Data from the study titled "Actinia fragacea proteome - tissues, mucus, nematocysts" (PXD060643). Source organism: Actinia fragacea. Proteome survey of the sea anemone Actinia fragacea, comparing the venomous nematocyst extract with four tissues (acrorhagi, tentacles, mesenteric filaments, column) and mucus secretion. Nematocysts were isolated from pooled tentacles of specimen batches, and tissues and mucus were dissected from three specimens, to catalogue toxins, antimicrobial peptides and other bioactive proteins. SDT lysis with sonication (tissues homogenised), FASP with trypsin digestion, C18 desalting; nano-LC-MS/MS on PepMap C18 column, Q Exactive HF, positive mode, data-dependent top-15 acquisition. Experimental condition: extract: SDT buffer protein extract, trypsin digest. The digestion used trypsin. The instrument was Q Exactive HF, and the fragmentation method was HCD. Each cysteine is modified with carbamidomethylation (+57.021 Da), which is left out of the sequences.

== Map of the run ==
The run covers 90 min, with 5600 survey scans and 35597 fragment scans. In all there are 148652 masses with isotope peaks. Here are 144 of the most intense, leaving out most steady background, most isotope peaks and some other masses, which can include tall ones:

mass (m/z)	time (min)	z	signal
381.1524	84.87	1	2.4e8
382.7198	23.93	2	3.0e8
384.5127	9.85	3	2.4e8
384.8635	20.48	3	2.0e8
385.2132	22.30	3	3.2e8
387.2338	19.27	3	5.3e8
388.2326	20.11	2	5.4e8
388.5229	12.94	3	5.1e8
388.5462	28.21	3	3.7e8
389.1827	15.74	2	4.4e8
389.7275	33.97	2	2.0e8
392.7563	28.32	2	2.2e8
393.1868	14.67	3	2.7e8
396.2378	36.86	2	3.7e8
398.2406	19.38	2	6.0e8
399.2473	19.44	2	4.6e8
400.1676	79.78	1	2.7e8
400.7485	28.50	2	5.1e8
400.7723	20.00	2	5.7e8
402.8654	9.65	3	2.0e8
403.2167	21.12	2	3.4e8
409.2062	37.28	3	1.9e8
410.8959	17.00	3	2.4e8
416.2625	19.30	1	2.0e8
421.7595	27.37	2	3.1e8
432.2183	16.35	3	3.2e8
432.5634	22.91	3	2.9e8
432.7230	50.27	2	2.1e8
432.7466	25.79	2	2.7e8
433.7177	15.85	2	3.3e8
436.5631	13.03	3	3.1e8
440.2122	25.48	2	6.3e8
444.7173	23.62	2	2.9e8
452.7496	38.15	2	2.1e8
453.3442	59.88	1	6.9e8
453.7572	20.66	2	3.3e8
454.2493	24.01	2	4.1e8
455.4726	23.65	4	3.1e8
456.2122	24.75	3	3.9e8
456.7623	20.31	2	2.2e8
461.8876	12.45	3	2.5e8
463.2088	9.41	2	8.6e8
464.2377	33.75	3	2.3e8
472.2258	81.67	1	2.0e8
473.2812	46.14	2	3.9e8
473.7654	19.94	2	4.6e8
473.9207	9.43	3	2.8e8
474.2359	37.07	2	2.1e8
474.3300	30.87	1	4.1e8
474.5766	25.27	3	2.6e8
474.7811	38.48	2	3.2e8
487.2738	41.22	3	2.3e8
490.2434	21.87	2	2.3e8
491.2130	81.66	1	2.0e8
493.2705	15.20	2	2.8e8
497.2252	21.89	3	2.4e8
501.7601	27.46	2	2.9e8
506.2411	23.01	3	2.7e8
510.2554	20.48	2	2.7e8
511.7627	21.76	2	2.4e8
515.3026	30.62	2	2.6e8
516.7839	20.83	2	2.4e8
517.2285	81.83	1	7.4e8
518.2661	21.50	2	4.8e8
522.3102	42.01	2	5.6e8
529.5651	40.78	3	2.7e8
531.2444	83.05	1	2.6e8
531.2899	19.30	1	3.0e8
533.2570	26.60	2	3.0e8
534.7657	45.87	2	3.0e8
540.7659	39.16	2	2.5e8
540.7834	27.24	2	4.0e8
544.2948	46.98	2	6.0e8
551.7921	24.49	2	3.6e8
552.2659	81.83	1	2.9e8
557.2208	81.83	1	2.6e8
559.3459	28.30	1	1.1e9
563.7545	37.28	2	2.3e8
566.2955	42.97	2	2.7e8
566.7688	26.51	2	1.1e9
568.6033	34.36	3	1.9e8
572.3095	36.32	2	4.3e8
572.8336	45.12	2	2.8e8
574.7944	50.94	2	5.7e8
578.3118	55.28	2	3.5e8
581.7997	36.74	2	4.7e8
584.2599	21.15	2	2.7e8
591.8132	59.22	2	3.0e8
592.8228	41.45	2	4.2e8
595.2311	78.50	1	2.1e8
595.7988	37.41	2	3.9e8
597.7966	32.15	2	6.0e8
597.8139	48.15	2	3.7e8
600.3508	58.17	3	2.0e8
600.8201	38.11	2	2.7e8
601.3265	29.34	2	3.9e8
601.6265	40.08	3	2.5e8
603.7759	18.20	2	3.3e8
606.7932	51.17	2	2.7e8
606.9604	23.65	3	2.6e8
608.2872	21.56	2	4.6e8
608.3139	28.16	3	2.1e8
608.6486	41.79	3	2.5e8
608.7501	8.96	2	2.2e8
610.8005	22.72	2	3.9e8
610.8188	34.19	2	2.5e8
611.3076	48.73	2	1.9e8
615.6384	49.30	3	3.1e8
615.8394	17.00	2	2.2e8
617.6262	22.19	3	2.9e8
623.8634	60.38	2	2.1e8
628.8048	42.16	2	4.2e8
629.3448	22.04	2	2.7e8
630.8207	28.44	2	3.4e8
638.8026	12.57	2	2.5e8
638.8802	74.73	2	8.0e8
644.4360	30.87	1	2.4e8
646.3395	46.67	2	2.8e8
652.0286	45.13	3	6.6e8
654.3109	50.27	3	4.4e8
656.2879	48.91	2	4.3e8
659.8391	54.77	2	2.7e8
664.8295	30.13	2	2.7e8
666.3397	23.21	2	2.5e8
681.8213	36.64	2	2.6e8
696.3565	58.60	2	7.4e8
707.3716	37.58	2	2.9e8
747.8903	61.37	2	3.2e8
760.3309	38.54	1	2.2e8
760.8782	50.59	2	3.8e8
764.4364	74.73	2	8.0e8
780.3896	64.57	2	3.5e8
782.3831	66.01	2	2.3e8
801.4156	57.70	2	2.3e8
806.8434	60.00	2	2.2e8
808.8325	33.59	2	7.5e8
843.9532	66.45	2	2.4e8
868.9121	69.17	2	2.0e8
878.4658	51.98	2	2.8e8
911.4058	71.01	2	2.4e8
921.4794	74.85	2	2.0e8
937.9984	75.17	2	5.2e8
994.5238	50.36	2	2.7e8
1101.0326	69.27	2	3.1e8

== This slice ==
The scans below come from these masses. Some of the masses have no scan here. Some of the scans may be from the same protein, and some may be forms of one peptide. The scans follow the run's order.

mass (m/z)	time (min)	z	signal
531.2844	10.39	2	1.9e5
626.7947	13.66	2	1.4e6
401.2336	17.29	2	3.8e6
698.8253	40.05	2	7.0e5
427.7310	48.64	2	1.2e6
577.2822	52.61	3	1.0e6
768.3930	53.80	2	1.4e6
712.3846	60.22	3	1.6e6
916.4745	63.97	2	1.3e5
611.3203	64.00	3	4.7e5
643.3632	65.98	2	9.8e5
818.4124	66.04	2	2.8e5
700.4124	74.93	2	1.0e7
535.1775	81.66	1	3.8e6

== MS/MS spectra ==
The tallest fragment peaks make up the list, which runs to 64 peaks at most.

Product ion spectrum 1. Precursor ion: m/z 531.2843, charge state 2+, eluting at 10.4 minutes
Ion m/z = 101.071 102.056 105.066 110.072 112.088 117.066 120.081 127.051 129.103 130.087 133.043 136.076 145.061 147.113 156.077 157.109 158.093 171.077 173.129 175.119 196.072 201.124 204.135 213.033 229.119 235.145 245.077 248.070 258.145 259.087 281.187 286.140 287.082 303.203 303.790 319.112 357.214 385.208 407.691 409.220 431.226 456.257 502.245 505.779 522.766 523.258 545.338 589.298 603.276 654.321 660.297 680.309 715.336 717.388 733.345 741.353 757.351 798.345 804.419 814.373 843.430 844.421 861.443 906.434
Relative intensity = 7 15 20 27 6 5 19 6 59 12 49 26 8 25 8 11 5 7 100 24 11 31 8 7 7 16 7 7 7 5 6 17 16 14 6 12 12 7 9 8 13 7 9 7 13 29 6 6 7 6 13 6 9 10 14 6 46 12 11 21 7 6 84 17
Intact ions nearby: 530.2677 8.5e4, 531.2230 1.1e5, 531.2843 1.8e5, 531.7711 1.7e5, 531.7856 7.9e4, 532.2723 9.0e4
Assignment: SIGSGDEIRK
How sure: 85%
Identified fragments: 147.11 y1, 545.34 y4, 717.39 y6, 804.42 y7, 861.44 y8, 431.23 y8^2, 201.12 b2, 258.15 b3, 129.10 y1-H2O, 130.09 y1-NH3, 843.43 y8-H2O, 844.42 y8-NH3, 173.13 a2, 522.77 precursor-NH3^2, 102.06 imm E, 112.09 imm R-NH3

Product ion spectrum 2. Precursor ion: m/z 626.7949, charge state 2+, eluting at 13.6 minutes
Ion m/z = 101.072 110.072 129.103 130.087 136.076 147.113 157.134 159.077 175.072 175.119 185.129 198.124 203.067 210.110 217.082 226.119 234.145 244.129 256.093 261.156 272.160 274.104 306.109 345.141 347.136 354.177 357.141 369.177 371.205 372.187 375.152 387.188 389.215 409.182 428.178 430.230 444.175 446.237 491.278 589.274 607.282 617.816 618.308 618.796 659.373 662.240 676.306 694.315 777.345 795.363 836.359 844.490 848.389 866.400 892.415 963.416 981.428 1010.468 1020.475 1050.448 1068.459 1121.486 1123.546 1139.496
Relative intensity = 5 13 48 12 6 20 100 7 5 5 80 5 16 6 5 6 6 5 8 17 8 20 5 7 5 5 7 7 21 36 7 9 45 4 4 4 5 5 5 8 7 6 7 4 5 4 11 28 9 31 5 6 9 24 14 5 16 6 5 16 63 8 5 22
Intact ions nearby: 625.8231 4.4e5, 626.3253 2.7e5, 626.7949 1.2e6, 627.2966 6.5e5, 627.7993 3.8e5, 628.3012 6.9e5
Assignment: IAFGSCNNQNK
How sure: 80%
Identified fragments: 147.11 y1, 261.16 y2, 777.35 y6, 1068.46 y9, 1139.50 y10, 185.13 b2, 389.22 b4, 129.10 y1-H2O, 130.09 y1-NH3, 244.13 y2-NH3, 372.19 y3-NH3, 1050.45 y9-H2O, 1121.49 y10-H2O, 371.21 b4-H2O, 157.13 a2, 101.07 imm Q

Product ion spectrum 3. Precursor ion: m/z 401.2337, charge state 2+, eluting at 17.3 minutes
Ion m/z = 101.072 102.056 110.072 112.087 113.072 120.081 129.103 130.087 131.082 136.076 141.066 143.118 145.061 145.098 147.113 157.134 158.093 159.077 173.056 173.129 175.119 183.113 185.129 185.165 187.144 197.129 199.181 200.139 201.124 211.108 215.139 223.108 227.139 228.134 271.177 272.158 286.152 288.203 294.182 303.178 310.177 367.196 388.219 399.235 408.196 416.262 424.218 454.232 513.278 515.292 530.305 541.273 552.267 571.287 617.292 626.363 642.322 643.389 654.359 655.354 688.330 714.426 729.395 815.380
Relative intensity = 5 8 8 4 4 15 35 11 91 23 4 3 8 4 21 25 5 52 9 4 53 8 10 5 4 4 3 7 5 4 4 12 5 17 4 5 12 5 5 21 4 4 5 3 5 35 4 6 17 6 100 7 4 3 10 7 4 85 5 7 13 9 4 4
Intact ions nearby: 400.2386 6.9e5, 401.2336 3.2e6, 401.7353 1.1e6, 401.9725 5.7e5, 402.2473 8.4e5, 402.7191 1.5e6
Assignment: SALNIQR
How sure: 99%
Identified fragments: 175.12 y1, 303.18 y2, 416.26 y3, 530.31 y4, 643.39 y5, 714.43 y6, 159.08 b2, 272.16 b3, 158.09 y1-NH3, 286.15 y2-NH3, 399.24 y3-NH3, 513.28 y4-NH3, 626.36 y5-NH3, 141.07 b2-H2O, 131.08 a2, 157.13 AL-CO internal, 185.13 AL internal, 200.14 LN-CO internal, 228.13 LN internal, 101.07 imm Q, 112.09 imm R-NH3

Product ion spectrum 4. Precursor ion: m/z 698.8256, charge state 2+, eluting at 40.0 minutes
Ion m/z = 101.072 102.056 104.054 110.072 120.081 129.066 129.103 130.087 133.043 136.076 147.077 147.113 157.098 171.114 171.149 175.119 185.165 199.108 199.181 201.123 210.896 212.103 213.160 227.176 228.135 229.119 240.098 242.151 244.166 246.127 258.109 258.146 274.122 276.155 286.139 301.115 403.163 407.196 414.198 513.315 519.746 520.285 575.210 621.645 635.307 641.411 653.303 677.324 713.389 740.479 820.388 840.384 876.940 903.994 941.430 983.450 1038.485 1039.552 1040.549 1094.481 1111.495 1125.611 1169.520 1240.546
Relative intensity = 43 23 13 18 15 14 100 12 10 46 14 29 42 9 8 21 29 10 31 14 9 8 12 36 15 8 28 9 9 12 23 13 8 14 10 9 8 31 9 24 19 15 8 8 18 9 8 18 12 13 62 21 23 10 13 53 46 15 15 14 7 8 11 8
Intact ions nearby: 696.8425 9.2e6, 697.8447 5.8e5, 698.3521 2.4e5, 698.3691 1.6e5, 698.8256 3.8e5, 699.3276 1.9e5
Assignment: GVEQYGQDIMEK
How sure: 99%
Identified fragments: 147.11 y1, 276.16 y2, 407.20 y3, 520.29 y4, 635.31 y5, 820.39 y7, 983.45 y8, 1240.55 y10, 157.10 b2, 286.14 b3, 414.20 b4, 130.09 y1-NH3, 1094.48 y9-NH3, 129.10 a2, 258.15 a3, 201.12 VE-CO internal, 229.12 VE internal, 240.10 EQ-H2O internal, 258.11 EQ internal, 301.12 GQD internal, 101.07 imm Q, 102.06 imm E, 104.05 imm M, 136.08 imm Y

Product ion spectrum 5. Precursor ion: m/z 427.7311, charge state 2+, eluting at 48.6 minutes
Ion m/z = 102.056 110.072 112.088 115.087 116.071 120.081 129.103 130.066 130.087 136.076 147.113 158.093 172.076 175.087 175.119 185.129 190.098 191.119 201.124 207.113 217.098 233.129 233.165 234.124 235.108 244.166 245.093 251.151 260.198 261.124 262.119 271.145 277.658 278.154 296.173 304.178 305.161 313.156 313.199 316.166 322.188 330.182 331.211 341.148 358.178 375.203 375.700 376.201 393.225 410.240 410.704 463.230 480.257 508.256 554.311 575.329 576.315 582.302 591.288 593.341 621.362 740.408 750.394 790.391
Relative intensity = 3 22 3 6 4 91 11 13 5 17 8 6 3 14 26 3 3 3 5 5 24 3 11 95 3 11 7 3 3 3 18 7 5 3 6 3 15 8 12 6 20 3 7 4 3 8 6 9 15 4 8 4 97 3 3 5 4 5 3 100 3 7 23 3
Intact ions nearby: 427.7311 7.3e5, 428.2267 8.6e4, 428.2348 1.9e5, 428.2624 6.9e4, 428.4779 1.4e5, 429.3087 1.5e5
Assignment: NFLSAFR
How sure: 99%
Identified fragments: 175.12 y1, 322.19 y2, 393.23 y3, 480.26 y4, 593.34 y5, 740.41 y6, 262.12 b2, 375.20 b3, 158.09 y1-NH3, 304.18 y2-H2O, 305.16 y2-NH3, 376.20 y3-NH3, 463.23 y4-NH3, 575.33 y5-H2O, 576.32 y5-NH3, 245.09 b2-NH3, 358.18 b3-NH3, 234.12 a2, 201.12 LS internal, 112.09 imm R-NH3, 120.08 imm F

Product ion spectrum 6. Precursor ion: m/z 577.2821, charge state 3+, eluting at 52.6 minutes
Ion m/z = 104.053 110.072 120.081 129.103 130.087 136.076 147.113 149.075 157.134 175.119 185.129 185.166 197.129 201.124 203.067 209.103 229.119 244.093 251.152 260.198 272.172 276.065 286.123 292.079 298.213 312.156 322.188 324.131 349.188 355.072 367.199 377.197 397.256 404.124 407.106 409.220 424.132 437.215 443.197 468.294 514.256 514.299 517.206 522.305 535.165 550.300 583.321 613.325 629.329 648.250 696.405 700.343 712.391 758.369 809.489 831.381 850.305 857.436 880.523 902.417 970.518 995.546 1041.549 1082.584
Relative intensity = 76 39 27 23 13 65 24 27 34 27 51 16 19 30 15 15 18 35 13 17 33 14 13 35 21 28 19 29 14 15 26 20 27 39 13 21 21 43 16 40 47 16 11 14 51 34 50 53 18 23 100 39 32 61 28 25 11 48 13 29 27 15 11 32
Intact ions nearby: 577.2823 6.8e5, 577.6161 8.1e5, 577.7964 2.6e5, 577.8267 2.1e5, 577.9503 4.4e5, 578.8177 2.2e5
Assignment: MCDQISDAILDAHLK
How sure: 99%
Identified fragments: 147.11 y1, 260.20 y2, 397.26 y3, 468.29 y4, 583.32 y5, 696.41 y6, 809.49 y7, 880.52 y8, 995.55 y9, 1082.58 y10, 292.08 b2, 407.11 b3, 535.17 b4, 648.25 b5, 850.31 b7, 129.10 y1-H2O, 130.09 y1-NH3, 322.19 AHL internal, 324.13 DAH internal, 404.12 CDQ internal, 437.22 LDAH internal, 517.21 CDQI internal, 104.05 imm M, 110.07 imm H
Likely interfering peptide: LALVEDLEPR (2+), giving 175.12 y1, 185.13 b2, 272.17 y2, 298.21 b3, 514.30 y4, 629.33 y5, 758.37 y6, 857.44 y7, 970.52 y8

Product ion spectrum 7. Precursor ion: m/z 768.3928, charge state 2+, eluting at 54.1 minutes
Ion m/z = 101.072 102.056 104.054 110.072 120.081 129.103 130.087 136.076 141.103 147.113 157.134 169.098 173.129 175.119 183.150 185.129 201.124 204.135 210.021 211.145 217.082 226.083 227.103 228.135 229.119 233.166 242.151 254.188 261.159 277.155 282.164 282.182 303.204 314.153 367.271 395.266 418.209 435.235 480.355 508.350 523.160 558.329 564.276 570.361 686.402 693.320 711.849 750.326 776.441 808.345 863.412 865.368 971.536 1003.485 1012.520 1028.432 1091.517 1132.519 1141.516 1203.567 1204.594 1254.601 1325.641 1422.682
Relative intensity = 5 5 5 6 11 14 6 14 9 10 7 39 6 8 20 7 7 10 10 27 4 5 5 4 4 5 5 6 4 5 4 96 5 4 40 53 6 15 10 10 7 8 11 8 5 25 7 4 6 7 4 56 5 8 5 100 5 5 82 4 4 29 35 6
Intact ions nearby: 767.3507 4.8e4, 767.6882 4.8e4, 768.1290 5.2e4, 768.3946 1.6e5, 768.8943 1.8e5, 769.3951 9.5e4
Assignment: LPAIIYGN(deam)EEPYR
How sure: 99%
Identified fragments: 175.12 y1, 435.24 y3, 564.28 y4, 693.32 y5, 808.35 y6, 865.37 y7, 1028.43 y8, 1141.52 y9, 1254.60 y10, 1325.64 y11, 1422.68 y12, 711.85 y12^2, 211.15 b2, 282.18 b3, 395.27 b4, 508.35 b5, 418.21 y3-NH3, 183.15 a2, 254.19 a3, 367.27 a4, 480.36 a5, 141.10 PA-CO internal, 157.13 AI-CO internal, 169.10 PA internal, 185.13 AI internal, 227.10 EP internal, 277.16 IY internal, 558.33 PAIIY internal, 102.06 imm E, 136.08 imm Y

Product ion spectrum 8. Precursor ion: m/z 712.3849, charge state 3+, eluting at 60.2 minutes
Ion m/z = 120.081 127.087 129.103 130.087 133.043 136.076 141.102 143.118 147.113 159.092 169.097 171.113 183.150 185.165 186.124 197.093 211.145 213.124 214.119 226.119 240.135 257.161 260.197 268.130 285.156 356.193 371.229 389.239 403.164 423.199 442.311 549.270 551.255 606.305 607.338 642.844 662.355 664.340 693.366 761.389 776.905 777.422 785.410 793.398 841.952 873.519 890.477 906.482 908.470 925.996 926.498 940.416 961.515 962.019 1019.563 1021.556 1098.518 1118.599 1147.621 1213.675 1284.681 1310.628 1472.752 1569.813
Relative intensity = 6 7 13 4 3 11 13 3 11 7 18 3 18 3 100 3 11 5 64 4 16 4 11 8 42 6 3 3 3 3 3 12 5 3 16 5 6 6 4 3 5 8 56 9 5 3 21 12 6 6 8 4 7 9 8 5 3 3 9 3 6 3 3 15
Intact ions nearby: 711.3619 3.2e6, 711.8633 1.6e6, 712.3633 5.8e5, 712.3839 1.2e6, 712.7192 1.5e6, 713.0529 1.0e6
Assignment: NVAAPLPSTHQILMICELK
How sure: 99%
Identified fragments: 147.11 y1, 260.20 y2, 389.24 y3, 549.27 y4, 662.36 y5, 793.40 y6, 906.48 y7, 1019.56 y8, 1147.62 y9, 1284.68 y10, 642.84 y10^2, 693.37 y11^2, 1472.75 y12, 1569.81 y13, 785.41 y13^2, 841.95 y14^2, 890.48 y15^2, 926.00 y16^2, 961.52 y17^2, 214.12 b2, 285.16 b3, 356.19 b4, 129.10 y1-H2O, 130.09 y1-NH3, 371.23 y3-H2O, 197.09 b2-NH3, 268.13 b3-NH3, 186.12 a2, 257.16 a3, 141.10 AP-CO internal, 143.12 VA-CO internal, 169.10 AP internal, 171.11 VA internal, 183.15 PL-CO internal, 211.15 PL internal, 240.14 AAP internal, 403.16 ICE internal, 423.20 PSTH internal, 551.26 PSTHQ internal, 664.34 PSTHQI internal, 133.04 imm C(cam), 926.50 y16^2 13C, 962.02 y17^2 13C

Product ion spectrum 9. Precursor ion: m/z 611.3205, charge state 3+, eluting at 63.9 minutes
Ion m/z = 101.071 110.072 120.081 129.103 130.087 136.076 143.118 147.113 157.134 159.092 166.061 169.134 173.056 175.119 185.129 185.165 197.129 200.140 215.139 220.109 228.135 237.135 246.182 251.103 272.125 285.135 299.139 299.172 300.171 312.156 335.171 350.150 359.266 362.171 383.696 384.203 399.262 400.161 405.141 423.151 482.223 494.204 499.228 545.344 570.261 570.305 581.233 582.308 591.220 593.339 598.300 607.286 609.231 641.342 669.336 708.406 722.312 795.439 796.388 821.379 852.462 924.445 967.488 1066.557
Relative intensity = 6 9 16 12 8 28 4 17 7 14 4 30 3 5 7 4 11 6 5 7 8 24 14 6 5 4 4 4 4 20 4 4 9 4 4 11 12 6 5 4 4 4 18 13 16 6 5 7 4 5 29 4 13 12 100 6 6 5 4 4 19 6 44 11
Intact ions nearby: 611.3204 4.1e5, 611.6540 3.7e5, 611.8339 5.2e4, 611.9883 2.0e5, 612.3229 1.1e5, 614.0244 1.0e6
Assignment: VHFDVAPVDGSYWIVK
How sure: 99%
Identified fragments: 147.11 y1, 246.18 y2, 359.27 y3, 545.34 y4, 708.41 y5, 795.44 y6, 852.46 y7, 967.49 y8, 1066.56 y9, 582.31 y10^2, 237.14 b2, 384.20 b3, 499.23 b4, 598.30 b5, 669.34 b6, 335.17 b6^2, 383.70 b7^2, 129.10 y1-H2O, 130.09 y1-NH3, 570.31 a5, 641.34 a6, 169.13 PV-CO internal, 173.06 DG internal, 197.13 PV internal, 251.10 SY internal, 272.13 VDG internal, 285.14 HF internal, 300.17 WI internal, 312.16 PVD internal, 350.15 YW internal, 362.17 FDV internal, 400.16 HFD internal, 423.15 DGSY internal, 494.20 GSYW internal, 110.07 imm H, 120.08 imm F, 136.08 imm Y, 159.09 imm W

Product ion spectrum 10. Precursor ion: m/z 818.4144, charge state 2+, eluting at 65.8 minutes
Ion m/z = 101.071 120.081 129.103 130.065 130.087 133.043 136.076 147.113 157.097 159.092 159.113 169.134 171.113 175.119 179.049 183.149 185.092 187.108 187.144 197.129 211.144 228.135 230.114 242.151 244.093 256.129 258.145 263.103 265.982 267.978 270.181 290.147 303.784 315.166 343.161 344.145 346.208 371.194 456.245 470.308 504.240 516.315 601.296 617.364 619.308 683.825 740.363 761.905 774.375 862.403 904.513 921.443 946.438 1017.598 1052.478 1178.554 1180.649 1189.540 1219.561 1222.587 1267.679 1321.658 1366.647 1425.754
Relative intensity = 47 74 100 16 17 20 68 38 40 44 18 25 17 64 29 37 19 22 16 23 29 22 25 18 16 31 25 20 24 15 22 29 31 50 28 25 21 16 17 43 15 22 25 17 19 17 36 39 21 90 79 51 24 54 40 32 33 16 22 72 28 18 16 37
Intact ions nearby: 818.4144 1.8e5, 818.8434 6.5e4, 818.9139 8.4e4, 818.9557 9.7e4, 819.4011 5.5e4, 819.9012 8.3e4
Assignment: SVQVGLMFNADDALR
How sure: 99%
Identified fragments: 175.12 y1, 774.38 y7, 921.44 y8, 1052.48 y9, 1222.59 y11, 1321.66 y12, 187.11 b2, 315.17 b3, 159.11 a2, 270.18 VGL internal, 101.07 imm Q, 120.08 imm F

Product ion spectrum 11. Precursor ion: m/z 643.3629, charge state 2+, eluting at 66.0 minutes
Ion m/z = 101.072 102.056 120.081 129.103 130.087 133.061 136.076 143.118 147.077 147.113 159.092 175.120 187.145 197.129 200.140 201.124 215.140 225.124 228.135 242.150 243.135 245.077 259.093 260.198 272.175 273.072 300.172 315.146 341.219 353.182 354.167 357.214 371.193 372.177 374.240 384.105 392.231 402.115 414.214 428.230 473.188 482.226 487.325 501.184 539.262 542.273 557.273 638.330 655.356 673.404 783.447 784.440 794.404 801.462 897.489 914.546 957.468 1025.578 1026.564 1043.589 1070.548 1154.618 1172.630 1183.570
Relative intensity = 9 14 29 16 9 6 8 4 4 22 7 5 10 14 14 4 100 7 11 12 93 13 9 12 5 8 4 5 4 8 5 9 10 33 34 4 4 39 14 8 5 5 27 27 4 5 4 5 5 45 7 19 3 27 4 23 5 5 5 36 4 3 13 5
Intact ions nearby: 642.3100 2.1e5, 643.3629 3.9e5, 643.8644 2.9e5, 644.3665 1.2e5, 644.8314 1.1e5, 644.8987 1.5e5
Assignment: LEELQWLNIK
How sure: 99%
Identified fragments: 147.11 y1, 260.20 y2, 374.24 y3, 487.33 y4, 673.40 y5, 801.46 y6, 914.55 y7, 1043.59 y8, 1172.63 y9, 243.14 b2, 372.18 b3, 129.10 y1-H2O, 130.09 y1-NH3, 357.21 y3-NH3, 784.44 y6-NH3, 1025.58 y8-H2O, 1026.56 y8-NH3, 1154.62 y9-H2O, 225.12 b2-H2O, 354.17 b3-H2O, 215.14 a2, 200.14 LN-CO internal, 228.14 LN internal, 242.15 LQ internal, 259.09 EE internal, 272.18 WL-CO internal, 300.17 WL internal, 315.15 QW internal, 341.22 LNI internal, 353.18 ELQ-H2O internal, 371.19 ELQ internal, 414.21 WLN internal, 428.23 LQW internal, 542.27 QWLN internal, 557.27 ELQW internal, 101.07 imm Q, 102.06 imm E, 159.09 imm W

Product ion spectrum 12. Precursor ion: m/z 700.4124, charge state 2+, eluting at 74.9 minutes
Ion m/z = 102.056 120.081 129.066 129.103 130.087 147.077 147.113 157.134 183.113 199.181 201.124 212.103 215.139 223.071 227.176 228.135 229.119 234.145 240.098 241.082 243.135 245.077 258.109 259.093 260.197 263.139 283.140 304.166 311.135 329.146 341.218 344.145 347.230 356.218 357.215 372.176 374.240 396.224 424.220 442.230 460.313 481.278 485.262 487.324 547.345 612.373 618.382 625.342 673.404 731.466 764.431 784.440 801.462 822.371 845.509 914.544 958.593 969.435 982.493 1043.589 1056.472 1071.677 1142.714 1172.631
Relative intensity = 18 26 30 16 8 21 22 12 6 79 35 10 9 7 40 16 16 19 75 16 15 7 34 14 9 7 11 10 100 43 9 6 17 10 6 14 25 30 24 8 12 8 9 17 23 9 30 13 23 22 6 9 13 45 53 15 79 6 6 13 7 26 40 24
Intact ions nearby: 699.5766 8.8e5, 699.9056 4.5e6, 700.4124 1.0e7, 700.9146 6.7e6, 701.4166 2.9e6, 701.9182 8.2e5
Assignment: LLEELQWLNIK picked at isotope +1
How sure: 90%
Identified fragments: 147.11 y1, 260.20 y2, 374.24 y3, 487.32 y4, 673.40 y5, 801.46 y6, 914.54 y7, 1043.59 y8, 1172.63 y9, 227.18 b2, 356.22 b3, 485.26 b4, 129.10 y1-H2O, 130.09 y1-NH3, 357.22 y3-NH3, 784.44 y6-NH3, 199.18 a2, 341.22 LNI internal, 372.18 LEE internal, 102.06 imm E

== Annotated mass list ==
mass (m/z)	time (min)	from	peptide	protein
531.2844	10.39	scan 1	SIGSGDEIRK	Uncharacterized protein LOC116293699 (A0A6P8HKW3)
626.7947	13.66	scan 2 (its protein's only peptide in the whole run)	IAFGSCNNQNK (uncertain)	Uncharacterized protein LOC116289916 (A0A6P8HJ58), if the peptide is right (rests on one peptide)
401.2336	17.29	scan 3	SALNIQR	Glutathione S-transferase DHAR1, mitochondrial-like (A0A6P8IUZ5)
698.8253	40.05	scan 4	GVEQYGQDIMEK	Syntaxin-8-like isoform X1 (A0A6P8J6R0)
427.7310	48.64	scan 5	NFLSAFR	Glutathione S-transferase DHAR1, mitochondrial-like (A0A6P8IUZ5)
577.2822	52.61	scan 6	MCDQISDAILDAHLK	methionine adenosyltransferase (A0A6P8J0X4)
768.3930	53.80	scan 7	LPAIIYGN(deam)EEPYR	Glutathione S-transferase DHAR1, mitochondrial-like (A0A6P8IUZ5)
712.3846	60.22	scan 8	NVAAPLPSTHQILMICELK	Glutathione S-transferase DHAR1, mitochondrial-like (A0A6P8IUZ5)
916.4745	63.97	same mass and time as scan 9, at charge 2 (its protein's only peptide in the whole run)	VHFDVAPVDGSYWIVK	Temperature-induced lipocalin-1-like (A0A6P8IR58) (rests on one peptide)
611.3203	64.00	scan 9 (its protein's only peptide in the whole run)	VHFDVAPVDGSYWIVK	Temperature-induced lipocalin-1-like (A0A6P8IR58) (rests on one peptide)
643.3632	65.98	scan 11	LEELQWLNIK	Glutathione S-transferase DHAR1, mitochondrial-like (A0A6P8IUZ5)
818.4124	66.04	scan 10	SVQVGLMFNADDALR	Enoyl-CoA delta isomerase 1, mitochondrial (A0A6P8HUE9)
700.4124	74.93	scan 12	LLEELQWLNIK picked at isotope +1	Glutathione S-transferase DHAR1, mitochondrial-like (A0A6P8IUZ5)
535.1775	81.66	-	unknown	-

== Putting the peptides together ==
- Scans 3, 5, 7, 8, 11 and 12: 6 peptides of Glutathione S-transferase DHAR1, mitochondrial-like (LOC116304405, A0A6P8IUZ5, Actinia tenebrosa). These scans cover residues 20-38, 66-78, 105-111, 113-119 and 131-141 of its 216 residues.